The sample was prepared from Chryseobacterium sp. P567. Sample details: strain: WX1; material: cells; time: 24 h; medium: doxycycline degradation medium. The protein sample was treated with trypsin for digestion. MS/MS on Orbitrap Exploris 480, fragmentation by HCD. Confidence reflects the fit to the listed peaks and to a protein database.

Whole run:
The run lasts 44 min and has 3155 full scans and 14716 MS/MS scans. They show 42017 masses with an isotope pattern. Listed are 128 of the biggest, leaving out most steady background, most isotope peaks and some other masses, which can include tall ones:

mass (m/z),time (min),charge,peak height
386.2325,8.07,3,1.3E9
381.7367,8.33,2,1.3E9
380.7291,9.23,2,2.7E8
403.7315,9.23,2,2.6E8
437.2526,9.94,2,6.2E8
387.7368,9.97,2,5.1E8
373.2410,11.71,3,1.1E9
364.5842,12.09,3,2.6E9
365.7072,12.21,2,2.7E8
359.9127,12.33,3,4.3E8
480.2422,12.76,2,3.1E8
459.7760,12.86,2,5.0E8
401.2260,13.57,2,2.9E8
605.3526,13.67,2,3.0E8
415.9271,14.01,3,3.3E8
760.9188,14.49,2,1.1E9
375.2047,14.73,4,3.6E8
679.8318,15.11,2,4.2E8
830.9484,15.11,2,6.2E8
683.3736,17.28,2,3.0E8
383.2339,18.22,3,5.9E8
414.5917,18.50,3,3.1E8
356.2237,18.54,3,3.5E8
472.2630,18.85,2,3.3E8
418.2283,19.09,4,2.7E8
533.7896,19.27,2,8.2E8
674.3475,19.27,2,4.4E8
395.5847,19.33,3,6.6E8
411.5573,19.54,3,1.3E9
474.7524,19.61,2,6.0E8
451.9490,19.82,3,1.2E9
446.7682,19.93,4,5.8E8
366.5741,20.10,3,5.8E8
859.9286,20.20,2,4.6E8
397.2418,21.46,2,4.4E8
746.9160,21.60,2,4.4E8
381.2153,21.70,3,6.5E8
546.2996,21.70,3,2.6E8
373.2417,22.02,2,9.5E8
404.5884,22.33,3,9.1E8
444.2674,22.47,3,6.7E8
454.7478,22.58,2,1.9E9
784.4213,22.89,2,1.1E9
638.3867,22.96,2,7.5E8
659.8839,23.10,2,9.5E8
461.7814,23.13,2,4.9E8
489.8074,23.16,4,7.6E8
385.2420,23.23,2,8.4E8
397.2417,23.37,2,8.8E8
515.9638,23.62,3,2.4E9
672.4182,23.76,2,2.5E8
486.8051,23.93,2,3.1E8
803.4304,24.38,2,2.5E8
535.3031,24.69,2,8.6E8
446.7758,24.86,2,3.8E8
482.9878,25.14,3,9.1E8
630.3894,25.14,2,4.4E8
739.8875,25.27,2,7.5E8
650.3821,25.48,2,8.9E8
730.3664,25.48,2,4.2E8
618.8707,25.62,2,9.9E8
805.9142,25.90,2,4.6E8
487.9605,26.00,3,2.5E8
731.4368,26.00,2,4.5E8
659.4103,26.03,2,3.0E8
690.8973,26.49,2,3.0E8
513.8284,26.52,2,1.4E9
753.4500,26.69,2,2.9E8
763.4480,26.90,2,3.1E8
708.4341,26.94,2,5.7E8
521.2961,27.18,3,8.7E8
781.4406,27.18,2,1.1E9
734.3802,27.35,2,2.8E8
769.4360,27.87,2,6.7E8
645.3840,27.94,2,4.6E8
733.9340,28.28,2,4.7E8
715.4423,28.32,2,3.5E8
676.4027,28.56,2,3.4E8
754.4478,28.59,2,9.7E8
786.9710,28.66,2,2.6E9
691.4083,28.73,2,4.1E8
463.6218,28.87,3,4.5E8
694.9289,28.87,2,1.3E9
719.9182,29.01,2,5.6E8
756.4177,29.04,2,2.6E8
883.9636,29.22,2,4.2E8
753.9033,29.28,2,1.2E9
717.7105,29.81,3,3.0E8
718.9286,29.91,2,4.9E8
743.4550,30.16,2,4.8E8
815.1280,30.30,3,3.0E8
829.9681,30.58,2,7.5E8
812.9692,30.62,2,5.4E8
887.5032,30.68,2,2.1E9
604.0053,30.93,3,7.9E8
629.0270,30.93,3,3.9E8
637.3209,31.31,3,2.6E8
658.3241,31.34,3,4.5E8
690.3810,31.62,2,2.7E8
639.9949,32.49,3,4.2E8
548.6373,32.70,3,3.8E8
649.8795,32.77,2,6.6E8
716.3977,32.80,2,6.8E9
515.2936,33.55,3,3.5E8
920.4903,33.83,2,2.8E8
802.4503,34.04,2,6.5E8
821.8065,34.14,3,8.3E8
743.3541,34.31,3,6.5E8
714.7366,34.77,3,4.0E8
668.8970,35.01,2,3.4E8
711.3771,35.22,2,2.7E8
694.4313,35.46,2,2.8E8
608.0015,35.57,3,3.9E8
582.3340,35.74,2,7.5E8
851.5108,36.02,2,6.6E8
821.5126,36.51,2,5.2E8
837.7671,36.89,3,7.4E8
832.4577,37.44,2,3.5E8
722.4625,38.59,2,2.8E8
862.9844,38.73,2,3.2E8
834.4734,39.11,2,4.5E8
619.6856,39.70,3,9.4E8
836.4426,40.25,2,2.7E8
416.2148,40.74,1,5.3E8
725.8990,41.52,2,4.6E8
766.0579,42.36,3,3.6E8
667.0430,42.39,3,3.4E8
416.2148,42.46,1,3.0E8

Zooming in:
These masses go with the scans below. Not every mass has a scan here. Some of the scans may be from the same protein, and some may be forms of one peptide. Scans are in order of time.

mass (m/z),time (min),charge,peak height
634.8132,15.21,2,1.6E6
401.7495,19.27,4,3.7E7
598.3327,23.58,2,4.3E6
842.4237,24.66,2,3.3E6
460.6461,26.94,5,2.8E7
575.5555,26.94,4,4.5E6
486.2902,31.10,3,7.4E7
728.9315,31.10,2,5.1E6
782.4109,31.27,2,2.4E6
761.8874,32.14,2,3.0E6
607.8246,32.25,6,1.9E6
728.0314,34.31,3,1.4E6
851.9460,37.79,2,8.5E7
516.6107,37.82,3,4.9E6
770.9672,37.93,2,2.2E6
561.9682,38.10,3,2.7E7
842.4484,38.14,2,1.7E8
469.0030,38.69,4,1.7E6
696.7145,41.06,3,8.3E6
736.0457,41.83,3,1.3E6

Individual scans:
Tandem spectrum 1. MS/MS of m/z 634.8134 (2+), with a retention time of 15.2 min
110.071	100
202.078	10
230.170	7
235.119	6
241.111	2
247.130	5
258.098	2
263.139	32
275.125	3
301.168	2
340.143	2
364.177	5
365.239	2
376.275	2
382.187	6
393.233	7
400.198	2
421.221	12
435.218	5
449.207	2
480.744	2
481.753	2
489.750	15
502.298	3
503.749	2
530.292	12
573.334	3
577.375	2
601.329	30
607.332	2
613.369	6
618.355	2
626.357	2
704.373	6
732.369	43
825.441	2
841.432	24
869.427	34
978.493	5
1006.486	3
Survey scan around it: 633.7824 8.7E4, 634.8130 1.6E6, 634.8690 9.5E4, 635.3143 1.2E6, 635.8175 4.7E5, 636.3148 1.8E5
Peptide: (tmt)-YHAMHHPF 0.98
Protein: Aspartate--tRNA ligase (aspS, A0A411DI37, Chryseobacterium indologenes)
Assigned peaks:
* 110.071 = imm(H)
* 230.170 = intact tag
* 235.119 = internal HP
* 247.130 = internal HH-CO
* 263.139 = y2
* 275.125 = internal HH
* 340.143 = internal HAM
* 365.239 = a1
* 382.187 = y3-H2O
* 393.233 = b1
* 400.198 = y3
* 435.218 = b5^2+
* 502.298 = a2
* 503.749 = b6^2+
* 530.292 = b2
* 573.334 = a3
* 601.329 = b3
* 704.373 = a4
* 732.369 = b4
* 841.432 = a5
* 869.427 = b5
* 978.493 = a6
* 1006.486 = b6

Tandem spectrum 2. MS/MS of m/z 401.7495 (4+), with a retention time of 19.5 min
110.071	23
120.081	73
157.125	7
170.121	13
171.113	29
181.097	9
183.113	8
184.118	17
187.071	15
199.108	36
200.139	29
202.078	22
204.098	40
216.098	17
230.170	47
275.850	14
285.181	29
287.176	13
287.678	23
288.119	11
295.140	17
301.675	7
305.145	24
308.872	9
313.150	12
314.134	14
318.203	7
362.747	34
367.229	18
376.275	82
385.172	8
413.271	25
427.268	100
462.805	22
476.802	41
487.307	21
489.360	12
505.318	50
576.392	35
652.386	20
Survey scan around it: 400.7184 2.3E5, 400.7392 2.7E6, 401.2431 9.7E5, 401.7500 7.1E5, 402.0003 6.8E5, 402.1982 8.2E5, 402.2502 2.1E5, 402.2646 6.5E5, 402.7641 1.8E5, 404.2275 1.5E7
Peptide: (tmt)-HK(tmt)EVFEK(tmt) 0.90
Protein: Fe-S cluster assembly protein SufD (sufD, A0AAD1DYC4, Chryseobacterium indologenes)
Assigned peaks:
* 110.071 = imm(H)
* 120.081 = imm(F)
* 184.118 = b1^2+
* 230.170 = intact tag
* 285.181 = b3^3+
* 318.203 = b4^3+
* 362.747 = b2^2+
* 367.229 = b1
* 376.275 = y1
* 427.268 = b3^2+
* 476.802 = b4^2+
* 487.307 = y2-H2O
* 505.318 = y2
* 652.386 = y3

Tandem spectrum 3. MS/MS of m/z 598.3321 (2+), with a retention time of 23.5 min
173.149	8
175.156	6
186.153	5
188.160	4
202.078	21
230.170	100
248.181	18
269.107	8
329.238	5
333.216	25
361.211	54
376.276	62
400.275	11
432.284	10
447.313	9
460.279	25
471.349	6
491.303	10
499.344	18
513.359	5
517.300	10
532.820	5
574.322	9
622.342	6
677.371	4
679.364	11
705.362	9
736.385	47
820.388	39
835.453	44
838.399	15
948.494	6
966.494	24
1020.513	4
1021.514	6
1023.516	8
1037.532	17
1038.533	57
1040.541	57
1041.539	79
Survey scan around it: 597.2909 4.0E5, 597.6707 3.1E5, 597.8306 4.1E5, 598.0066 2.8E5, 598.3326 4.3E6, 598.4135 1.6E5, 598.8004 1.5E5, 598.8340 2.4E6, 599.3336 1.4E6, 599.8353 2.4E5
Peptide: (tmt)-MVGGMDK(tmt) 0.99
Protein: Aspartate--tRNA ligase (aspS, A0A411DI37, Chryseobacterium indologenes)
Assigned peaks:
* 230.170 = intact tag
* 333.216 = a1
* 361.211 = b1
* 376.276 = y1
* 432.284 = a2
* 460.279 = b2
* 491.303 = y2
* 517.300 = b3
* 574.322 = b4
* 622.342 = y3
* 677.371 = a5
* 679.364 = y4
* 705.362 = b5
* 736.385 = y5
* 820.388 = b6
* 835.453 = y6

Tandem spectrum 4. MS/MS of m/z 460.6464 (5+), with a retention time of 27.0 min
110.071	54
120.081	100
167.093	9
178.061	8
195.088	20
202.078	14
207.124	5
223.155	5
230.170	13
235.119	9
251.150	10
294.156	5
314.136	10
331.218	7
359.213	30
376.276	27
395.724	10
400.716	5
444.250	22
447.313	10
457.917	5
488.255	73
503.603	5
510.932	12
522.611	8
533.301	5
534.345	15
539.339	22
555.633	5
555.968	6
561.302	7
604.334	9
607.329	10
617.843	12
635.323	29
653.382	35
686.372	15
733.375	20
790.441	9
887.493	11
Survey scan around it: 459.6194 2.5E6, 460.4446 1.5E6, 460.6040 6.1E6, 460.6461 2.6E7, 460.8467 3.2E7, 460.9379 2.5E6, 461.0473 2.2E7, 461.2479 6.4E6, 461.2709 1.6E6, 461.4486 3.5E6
Peptide: (tmt)-EEFVGHHLSFPHNYK(tmt) 0.99
Protein: 4-alpha-glucanotransferase (EU348_19770, A0A411DSE1, Chryseobacterium indologenes)
Assigned peaks:
* 110.071 = imm(H)
* 120.081 = imm(F)
* 167.093 = internal GH-CO
* 195.088 = internal GH
* 207.124 = internal PH-CO
* 223.155 = internal HL-CO
* 230.170 = intact tag
* 235.119 = internal PH
* 251.150 = internal HL
* 294.156 = internal VGH
* 331.218 = a1
* 359.213 = b1
* 376.276 = y1
* 395.724 = y4^2+
* 444.250 = y5^2+
* 457.917 = y9^3+
* 488.255 = b2
* 503.603 = y10^3+
* 522.611 = y11^3+
* 539.339 = y2
* 555.633 = y12^3+
* 555.968 = y12^3+ iso1
* 561.302 = y7^2+
* 607.329 = a3
* 617.843 = y8^2+
* 635.323 = b3
* 653.382 = y3
* 686.372 = y9^2+
* 790.441 = y4
* 887.493 = y5

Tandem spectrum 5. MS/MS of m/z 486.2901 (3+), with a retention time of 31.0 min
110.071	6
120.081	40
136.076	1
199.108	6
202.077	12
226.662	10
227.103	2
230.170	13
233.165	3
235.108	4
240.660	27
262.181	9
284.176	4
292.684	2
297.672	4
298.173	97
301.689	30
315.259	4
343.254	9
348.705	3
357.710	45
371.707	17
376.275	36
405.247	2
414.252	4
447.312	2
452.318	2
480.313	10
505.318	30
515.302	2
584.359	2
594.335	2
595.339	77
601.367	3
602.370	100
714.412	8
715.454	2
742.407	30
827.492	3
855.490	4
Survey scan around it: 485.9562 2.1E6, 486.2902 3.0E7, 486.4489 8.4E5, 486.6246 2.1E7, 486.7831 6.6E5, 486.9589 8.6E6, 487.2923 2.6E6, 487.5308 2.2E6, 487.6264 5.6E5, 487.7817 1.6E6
Peptide: (tmt)-LHDFIPEK(tmt) 0.99
Protein: 4-alpha-glucanotransferase (EU348_19770, A0A411DSE1, Chryseobacterium indologenes)
Assigned peaks:
* 110.071 = imm(H)
* 120.081 = imm(F)
* 199.108 = internal PE-CO
* 227.103 = internal PE
* 230.170 = intact tag
* 240.660 = b2^2+
* 292.684 = y3-H2O^2+
* 298.173 = b3^2+
* 301.689 = y3^2+
* 315.259 = a1
* 343.254 = b1
* 371.707 = b4^2+
* 376.275 = y1
* 452.318 = a2
* 480.313 = b2
* 505.318 = y2
* 584.359 = y3-H2O
* 595.339 = b3
* 602.370 = y3
* 714.412 = a4
* 715.454 = y4
* 742.407 = b4
* 827.492 = a5
* 855.490 = b5

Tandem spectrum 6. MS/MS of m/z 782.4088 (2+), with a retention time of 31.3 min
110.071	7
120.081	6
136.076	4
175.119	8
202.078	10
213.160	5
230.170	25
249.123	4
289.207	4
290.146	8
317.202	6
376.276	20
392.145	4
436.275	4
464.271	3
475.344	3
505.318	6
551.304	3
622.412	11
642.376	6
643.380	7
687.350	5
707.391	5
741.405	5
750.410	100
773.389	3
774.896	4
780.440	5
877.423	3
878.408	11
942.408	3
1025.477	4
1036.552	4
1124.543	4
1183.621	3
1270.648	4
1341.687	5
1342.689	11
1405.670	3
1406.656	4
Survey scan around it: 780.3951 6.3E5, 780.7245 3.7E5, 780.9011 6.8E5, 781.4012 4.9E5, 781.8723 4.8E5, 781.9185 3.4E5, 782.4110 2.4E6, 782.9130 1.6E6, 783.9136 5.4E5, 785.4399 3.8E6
Peptide: (tmt)-SFSM(ox)EDFVK(tmt) 0.99
Protein: Dicarboxylate/amino acid:cation symporter (EG352_10095, A0A1Z3W4E0, Chryseobacterium indologenes)
Assigned peaks:
* 120.081 = imm(F)
* 230.170 = intact tag
* 289.207 = a1
* 317.202 = b1
* 376.276 = y1
* 436.275 = a2
* 464.271 = b2
* 475.344 = y2
* 551.304 = b3
* 622.412 = y3
* 750.410 = parent-CH4SO^2+
* 878.408 = b6-CH4SO
* 942.408 = b6
* 1025.477 = b7-CH4SO
* 1036.552 = y7-CH4SO
* 1124.543 = b8-CH4SO
* 1183.621 = y8-CH4SO

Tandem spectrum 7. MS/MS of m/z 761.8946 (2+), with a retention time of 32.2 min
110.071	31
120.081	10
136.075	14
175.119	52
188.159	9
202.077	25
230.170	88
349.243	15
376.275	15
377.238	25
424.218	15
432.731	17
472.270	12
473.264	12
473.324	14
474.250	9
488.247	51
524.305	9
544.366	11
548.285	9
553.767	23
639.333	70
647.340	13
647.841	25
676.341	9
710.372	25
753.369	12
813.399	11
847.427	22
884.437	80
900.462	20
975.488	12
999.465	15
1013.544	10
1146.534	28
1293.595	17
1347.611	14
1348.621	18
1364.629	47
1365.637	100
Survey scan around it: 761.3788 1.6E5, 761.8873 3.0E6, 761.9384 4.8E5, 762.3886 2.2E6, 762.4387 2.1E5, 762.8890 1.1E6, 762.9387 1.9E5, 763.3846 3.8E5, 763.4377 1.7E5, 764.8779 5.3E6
Peptide: unidentified

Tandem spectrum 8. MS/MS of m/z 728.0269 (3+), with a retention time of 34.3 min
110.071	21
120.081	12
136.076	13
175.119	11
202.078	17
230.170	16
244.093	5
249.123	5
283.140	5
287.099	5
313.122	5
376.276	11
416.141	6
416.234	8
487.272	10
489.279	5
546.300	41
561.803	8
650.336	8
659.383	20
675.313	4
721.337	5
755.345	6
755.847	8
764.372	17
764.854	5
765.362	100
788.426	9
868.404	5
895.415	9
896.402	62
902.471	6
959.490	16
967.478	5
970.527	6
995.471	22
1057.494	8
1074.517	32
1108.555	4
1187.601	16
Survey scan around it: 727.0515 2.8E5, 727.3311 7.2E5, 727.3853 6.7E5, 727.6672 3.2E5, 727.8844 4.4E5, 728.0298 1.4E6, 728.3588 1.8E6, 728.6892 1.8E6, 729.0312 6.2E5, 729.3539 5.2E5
Peptide: (tmt)-AN(deam)AYDMVLN(deam)GNEIGGGSIR 0.98
Protein: Aspartate--tRNA ligase (aspS, A0A411DI37, Chryseobacterium indologenes)
Assigned peaks:
* 136.076 = imm(Y)
* 175.119 = y1
* 230.170 = intact tag
* 244.093 = internal NE
* 287.099 = internal N(deam)GN
* 416.141 = internal N(deam)GNE
* 416.234 = b2
* 487.272 = b3
* 489.279 = y5
* 546.300 = y6
* 650.336 = b4
* 659.383 = y7
* 765.362 = b5
* 788.426 = y8
* 868.404 = a6
* 896.402 = b6
* 902.471 = y9
* 959.490 = y10
* 967.478 = a7
* 995.471 = b7
* 1057.494 = y11-NH3
* 1074.517 = y11
* 1108.555 = b8
* 1187.601 = y12

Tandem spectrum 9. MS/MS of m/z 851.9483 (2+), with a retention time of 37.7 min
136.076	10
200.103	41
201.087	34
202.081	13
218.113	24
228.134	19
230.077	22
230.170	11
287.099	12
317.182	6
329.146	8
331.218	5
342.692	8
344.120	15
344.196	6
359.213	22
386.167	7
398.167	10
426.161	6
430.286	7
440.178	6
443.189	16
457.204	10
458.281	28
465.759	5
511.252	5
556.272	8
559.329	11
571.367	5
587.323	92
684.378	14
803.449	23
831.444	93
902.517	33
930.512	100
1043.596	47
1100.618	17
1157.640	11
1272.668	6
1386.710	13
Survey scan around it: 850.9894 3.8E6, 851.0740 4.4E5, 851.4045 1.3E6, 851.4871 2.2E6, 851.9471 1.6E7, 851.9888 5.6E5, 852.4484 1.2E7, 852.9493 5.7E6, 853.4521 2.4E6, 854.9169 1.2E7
Peptide: (tmt)-EVEPFVLGGN(deam)NVQA 0.90; else (tmt)-EVEPFVLGGNN(deam)VQA 0.05
The doubt is over which residue is modified.
Protein: DUF3467 domain-containing protein (EG352_12245, A0A1Z3W4W6, Chryseobacterium indologenes)
Assigned peaks (first sequence):
* 200.103 = y2-H2O
* 201.087 = y2-NH3
* 202.081 = internal N(deam)N-CO
* 218.113 = y2
* 228.134 = internal VQ
* 230.077 = internal N(deam)N
* 230.170 = intact tag
* 287.099 = internal GN(deam)N
* 317.182 = y3
* 329.146 = internal N(deam)NV
* 331.218 = a1
* 344.120 = internal GGN(deam)N
* 344.196 = internal PFV
* 359.213 = b1
* 386.167 = internal GN(deam)NV
* 430.286 = a2
* 457.204 = internal N(deam)NVQ
* 458.281 = b2
* 559.329 = a3
* 587.323 = b3
* 684.378 = b4
* 803.449 = a5
* 831.444 = b5
* 902.517 = a6
* 930.512 = b6
* 1043.596 = b7
* 1100.618 = b8
* 1157.640 = b9
* 1272.668 = b10
* 1386.710 = b11

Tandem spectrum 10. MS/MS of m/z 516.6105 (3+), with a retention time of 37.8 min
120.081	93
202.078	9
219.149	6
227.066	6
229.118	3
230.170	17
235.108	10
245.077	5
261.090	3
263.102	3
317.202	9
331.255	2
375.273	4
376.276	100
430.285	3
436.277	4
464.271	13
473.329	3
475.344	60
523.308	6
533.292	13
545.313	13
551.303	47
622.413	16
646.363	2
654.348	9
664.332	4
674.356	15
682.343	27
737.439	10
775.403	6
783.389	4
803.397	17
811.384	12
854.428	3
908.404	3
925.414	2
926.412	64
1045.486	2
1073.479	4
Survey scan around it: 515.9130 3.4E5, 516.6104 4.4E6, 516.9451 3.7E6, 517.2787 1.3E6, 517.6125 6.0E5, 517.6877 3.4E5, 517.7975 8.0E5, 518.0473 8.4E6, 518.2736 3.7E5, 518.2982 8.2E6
Relative to scan 6, this peptide measures about 15.99 Da lighter. Shared peaks include scan 6's b1, b2, b3, y1, y2 and y3. Moved by the same mass: scan 6's b6 to 926.412.
Peptide: (tmt)-SFSMEDFVK(tmt) 0.99
Protein: Dicarboxylate/amino acid:cation symporter (EG352_10095, A0A1Z3W4E0, Chryseobacterium indologenes)
Assigned peaks:
* 120.081 = imm(F)
* 227.066 = internal ED-H2O
* 230.170 = intact tag
* 235.108 = internal FS
* 245.077 = internal ED
* 261.090 = internal ME
* 263.102 = internal DF
* 317.202 = b1
* 376.276 = y1
* 436.277 = a2
* 464.271 = b2
* 475.344 = y2
* 523.308 = a3
* 533.292 = b3-H2O
* 551.303 = b3
* 622.413 = y3
* 654.348 = a4
* 664.332 = b4-H2O
* 682.343 = b4
* 737.439 = y4
* 783.389 = a5
* 811.384 = b5
* 908.404 = b6-H2O
* 926.412 = b6
* 1045.486 = a7
* 1073.479 = b7

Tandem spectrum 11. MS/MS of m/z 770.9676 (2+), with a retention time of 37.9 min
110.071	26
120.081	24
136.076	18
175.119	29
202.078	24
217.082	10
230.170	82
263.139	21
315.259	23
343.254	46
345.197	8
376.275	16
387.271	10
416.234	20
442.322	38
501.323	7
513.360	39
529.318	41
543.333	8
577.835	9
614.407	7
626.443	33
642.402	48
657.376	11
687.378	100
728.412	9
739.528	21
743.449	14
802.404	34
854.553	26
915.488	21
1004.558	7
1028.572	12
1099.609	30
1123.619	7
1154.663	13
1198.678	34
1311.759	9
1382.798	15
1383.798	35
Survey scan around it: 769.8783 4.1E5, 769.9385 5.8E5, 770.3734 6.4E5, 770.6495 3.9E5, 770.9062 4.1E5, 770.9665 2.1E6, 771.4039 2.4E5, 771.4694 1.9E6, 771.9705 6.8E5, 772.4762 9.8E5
Peptide: (tmt)-LVAILDGNEVIR 0.99
Protein: Aspartate--tRNA ligase (aspS, A0A411DI37, Chryseobacterium indologenes)
Assigned peaks:
* 175.119 = y1
* 230.170 = intact tag
* 315.259 = a1
* 343.254 = b1
* 387.271 = y3
* 442.322 = b2
* 513.360 = b3
* 626.443 = b4
* 687.378 = y6
* 739.528 = b5
* 802.404 = y7
* 854.553 = b6
* 915.488 = y8
* 1028.572 = y9
* 1099.609 = y10
* 1154.663 = b9
* 1198.678 = y11

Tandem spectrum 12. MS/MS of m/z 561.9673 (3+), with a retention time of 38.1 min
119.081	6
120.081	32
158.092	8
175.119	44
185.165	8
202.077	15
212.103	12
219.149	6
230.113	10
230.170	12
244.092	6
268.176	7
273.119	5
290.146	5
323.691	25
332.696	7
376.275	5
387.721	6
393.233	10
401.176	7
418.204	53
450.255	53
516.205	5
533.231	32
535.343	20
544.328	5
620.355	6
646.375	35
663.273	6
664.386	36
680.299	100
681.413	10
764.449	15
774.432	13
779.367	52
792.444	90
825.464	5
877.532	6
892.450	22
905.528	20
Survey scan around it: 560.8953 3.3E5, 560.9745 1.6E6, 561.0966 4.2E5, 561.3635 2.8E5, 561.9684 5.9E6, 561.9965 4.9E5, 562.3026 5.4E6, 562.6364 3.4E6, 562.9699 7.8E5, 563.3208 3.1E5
Peptide: (tmt)-YGITQLVFDQDR 0.99
Protein: Aspartate--tRNA ligase (aspS, A0A411DI37, Chryseobacterium indologenes)
Assigned peaks:
* 120.081 = imm(F)
* 158.092 = y1-NH3
* 175.119 = y1
* 212.103 = internal TQ-H2O
* 230.113 = internal TQ
* 230.170 = intact tag
* 244.092 = internal DQ
* 273.119 = y2-NH3
* 290.146 = y2
* 393.233 = b1
* 401.176 = y3-NH3
* 418.204 = y3
* 450.255 = b2
* 516.205 = y4-NH3
* 533.231 = y4
* 535.343 = a3
* 646.375 = b4-H2O
* 663.273 = y5-NH3
* 664.386 = b4
* 680.299 = y5
* 764.449 = a5
* 774.432 = b5-H2O
* 779.367 = y6
* 792.444 = b5
* 877.532 = a6
* 892.450 = y7
* 905.528 = b6

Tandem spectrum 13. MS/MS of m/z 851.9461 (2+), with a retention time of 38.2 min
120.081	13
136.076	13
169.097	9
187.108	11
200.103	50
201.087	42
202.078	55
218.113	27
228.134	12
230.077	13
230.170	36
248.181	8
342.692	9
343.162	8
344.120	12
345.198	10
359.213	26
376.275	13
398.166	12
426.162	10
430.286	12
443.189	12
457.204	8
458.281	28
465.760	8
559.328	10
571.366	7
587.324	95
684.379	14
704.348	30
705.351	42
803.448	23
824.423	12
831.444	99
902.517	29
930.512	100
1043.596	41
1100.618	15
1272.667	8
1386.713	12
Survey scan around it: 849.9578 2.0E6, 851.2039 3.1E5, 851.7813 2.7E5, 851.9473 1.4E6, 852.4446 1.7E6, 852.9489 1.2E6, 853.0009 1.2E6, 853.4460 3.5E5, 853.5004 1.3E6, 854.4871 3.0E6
The same precursor as scan 9. Shared peaks include that scan's b4, b5, b6, b7, b8, b10, b11 and y2.
Peptide: (tmt)-EVEPFVLGGN(deam)NVQA 0.90; else (tmt)-EVEPFVLGGNN(deam)VQA 0.05
The doubt is over which residue is modified.
Protein: DUF3467 domain-containing protein (EG352_12245, A0A1Z3W4W6, Chryseobacterium indologenes)
Assigned peaks (first sequence):
* 120.081 = imm(F)
* 200.103 = y2-H2O
* 201.087 = y2-NH3
* 218.113 = y2
* 228.134 = internal VQ
* 230.077 = internal N(deam)N
* 230.170 = intact tag
* 343.162 = internal LGGN(deam)
* 344.120 = internal GGN(deam)N
* 359.213 = b1
* 430.286 = a2
* 457.204 = internal N(deam)NVQ
* 458.281 = b2
* 559.328 = a3
* 587.324 = b3
* 684.379 = b4
* 803.448 = a5
* 831.444 = b5
* 902.517 = a6
* 930.512 = b6
* 1043.596 = b7
* 1100.618 = b8
* 1272.667 = b10
* 1386.713 = b11

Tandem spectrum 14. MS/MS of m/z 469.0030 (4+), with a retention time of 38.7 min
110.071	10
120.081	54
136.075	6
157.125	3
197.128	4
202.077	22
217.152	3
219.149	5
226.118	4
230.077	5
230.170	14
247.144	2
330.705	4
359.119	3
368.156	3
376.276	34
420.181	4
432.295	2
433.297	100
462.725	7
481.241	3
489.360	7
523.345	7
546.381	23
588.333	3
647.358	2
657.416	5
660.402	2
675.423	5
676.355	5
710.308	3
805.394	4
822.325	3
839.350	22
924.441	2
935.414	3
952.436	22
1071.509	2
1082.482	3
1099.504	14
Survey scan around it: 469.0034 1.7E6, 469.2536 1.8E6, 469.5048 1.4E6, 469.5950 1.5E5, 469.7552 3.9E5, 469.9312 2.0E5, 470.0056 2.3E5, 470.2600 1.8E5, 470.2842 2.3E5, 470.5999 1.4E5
Peptide: NDELTHEIFVELGK(tmt) 0.99
Protein: DUF47 domain-containing protein (EG352_20815, A0A1Z3VXT4, Chryseobacterium indologenes)
Assigned peaks:
* 110.071 = imm(H)
* 120.081 = imm(F)
* 217.152 = y2^2+
* 219.149 = internal FV-CO
* 230.077 = b2
* 230.170 = intact tag
* 247.144 = internal FV
* 359.119 = b3
* 368.156 = internal THE
* 376.276 = y1
* 420.181 = b7^2+
* 433.297 = y2
* 481.241 = internal ELTH
* 546.381 = y3
* 657.416 = y4-H2O
* 675.423 = y4
* 710.308 = b6
* 822.325 = b7-NH3
* 839.350 = b7
* 924.441 = a8
* 935.414 = b8-NH3
* 952.436 = b8
* 1071.509 = a9
* 1082.482 = b9-NH3
* 1099.504 = b9

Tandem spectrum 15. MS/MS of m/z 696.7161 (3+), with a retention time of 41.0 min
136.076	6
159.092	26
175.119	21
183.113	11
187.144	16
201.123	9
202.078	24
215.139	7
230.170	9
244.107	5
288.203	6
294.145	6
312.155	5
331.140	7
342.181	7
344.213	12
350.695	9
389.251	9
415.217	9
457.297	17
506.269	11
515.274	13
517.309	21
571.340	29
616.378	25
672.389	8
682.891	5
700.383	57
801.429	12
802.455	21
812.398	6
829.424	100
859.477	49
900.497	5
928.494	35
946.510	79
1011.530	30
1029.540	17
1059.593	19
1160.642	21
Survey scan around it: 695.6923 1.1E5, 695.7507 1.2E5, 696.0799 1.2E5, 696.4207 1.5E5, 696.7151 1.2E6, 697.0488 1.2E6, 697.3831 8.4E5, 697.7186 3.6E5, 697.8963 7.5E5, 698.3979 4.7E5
Peptide: (tmt)-NLNEEVTLSGWVQTIR 0.99
Protein: Aspartate--tRNA ligase (aspS, A0A411DI37, Chryseobacterium indologenes)
Assigned peaks:
* 159.092 = imm(W)
* 175.119 = y1
* 183.113 = internal VT-H2O
* 187.144 = internal TL-CO
* 201.123 = internal VT
* 215.139 = internal TL
* 230.170 = intact tag
* 244.107 = internal GW
* 288.203 = y2
* 331.140 = internal SGW
* 344.213 = b1
* 389.251 = y3
* 457.297 = b2
* 517.309 = y4
* 571.340 = b3
* 616.378 = y5
* 672.389 = a4
* 700.383 = b4
* 801.429 = a5
* 802.455 = y6
* 812.398 = b5-NH3
* 829.424 = b5
* 859.477 = y7
* 900.497 = a6
* 928.494 = b6
* 946.510 = y8
* 1011.530 = b7-H2O
* 1029.540 = b7
* 1059.593 = y9
* 1160.642 = y10

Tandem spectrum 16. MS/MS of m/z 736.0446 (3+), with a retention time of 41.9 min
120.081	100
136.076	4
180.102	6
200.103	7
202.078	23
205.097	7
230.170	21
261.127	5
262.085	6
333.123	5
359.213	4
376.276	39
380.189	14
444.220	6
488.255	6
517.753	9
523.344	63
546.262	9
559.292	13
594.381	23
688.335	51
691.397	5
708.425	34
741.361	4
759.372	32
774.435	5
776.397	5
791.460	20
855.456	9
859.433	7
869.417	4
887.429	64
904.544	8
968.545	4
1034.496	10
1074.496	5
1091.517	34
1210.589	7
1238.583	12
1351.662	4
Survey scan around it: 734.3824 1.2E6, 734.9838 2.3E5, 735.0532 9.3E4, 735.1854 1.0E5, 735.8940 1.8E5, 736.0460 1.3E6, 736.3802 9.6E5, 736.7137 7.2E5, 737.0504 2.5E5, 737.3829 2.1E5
Peptide: (tmt)-EEAEAQFGFLM(ox)NAFK(tmt) 0.99
Protein: Aspartate--tRNA ligase (aspS, A0A411DI37, Chryseobacterium indologenes)
Assigned peaks:
* 120.081 = imm(F)
* 200.103 = internal AQ
* 205.097 = internal FG
* 230.170 = intact tag
* 261.127 = internal LM(ox)
* 262.085 = internal M(ox)N
* 333.123 = internal M(ox)NA
* 359.213 = b1
* 376.276 = y1
* 488.255 = b2
* 523.344 = y2
* 559.292 = b3
* 594.381 = y3
* 688.335 = b4
* 691.397 = y4-NH3
* 708.425 = y4
* 741.361 = b5-H2O
* 759.372 = b5
* 791.460 = y5-CH4SO
* 855.456 = y5
* 859.433 = a6
* 869.417 = b6-H2O
* 887.429 = b6
* 904.544 = y6-CH4SO
* 968.545 = y6
* 1034.496 = b7
* 1074.496 = b8-NH3
* 1091.517 = b8
* 1210.589 = a9
* 1238.583 = b9
* 1351.662 = b10

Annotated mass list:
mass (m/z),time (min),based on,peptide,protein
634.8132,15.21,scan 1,(tmt)-YHAMHHPF,aspS
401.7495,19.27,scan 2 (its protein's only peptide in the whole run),(tmt)-HK(tmt)EVFEK(tmt),sufD (rests on one peptide)
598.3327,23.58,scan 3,(tmt)-MVGGMDK(tmt),aspS
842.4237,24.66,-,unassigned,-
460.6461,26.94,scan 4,(tmt)-EEFVGHHLSFPHNYK(tmt),4-alpha-glucanotransferase (A0A411DSE1)
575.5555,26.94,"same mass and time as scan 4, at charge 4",(tmt)-EEFVGHHLSFPHNYK(tmt),4-alpha-glucanotransferase (A0A411DSE1)
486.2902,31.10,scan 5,(tmt)-LHDFIPEK(tmt),4-alpha-glucanotransferase (A0A411DSE1)
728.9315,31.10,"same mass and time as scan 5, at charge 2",(tmt)-LHDFIPEK(tmt),4-alpha-glucanotransferase (A0A411DSE1)
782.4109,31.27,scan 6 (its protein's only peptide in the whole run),(tmt)-SFSM(ox)EDFVK(tmt),Dicarboxylate/amino acid:cation symporter (A0A1Z3W4E0) (rests on one peptide)
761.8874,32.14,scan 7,unassigned,-
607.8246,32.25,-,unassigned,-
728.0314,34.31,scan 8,(tmt)-AN(deam)AYDMVLN(deam)GNEIGGGSIR,aspS
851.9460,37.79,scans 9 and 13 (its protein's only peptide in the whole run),(tmt)-EVEPFVLGGN(deam)NVQA (site uncertain),DUF3467 domain-containing protein (A0A1Z3W4W6) (rests on one peptide)
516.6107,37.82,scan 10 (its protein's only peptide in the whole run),(tmt)-SFSMEDFVK(tmt),Dicarboxylate/amino acid:cation symporter (A0A1Z3W4E0) (rests on one peptide)
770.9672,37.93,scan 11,(tmt)-LVAILDGNEVIR,aspS
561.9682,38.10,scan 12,(tmt)-YGITQLVFDQDR,aspS
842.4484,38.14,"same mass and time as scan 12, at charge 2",(tmt)-YGITQLVFDQDR,aspS
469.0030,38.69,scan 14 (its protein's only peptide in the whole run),NDELTHEIFVELGK(tmt),DUF47 domain-containing protein (A0A1Z3VXT4) (rests on one peptide)
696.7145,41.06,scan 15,(tmt)-NLNEEVTLSGWVQTIR,aspS
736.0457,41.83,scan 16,(tmt)-EEAEAQFGFLM(ox)NAFK(tmt),aspS

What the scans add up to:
- Scans 1, 3, 8, 11, 12, 15 and 16: 7 peptides of Aspartate--tRNA ligase (aspS, A0A411DI37, Chryseobacterium indologenes). These scans cover residues 14-29, 43-54, 205-211, 441-448, 468-486, 505-519 and 535-546 of its 584 residues.
- Scans 4 and 5: 2 peptides of 4-alpha-glucanotransferase (EU348_19770, A0A411DSE1, Chryseobacterium indologenes). These scans cover residues 68-82 and 109-116 of its 883 residues.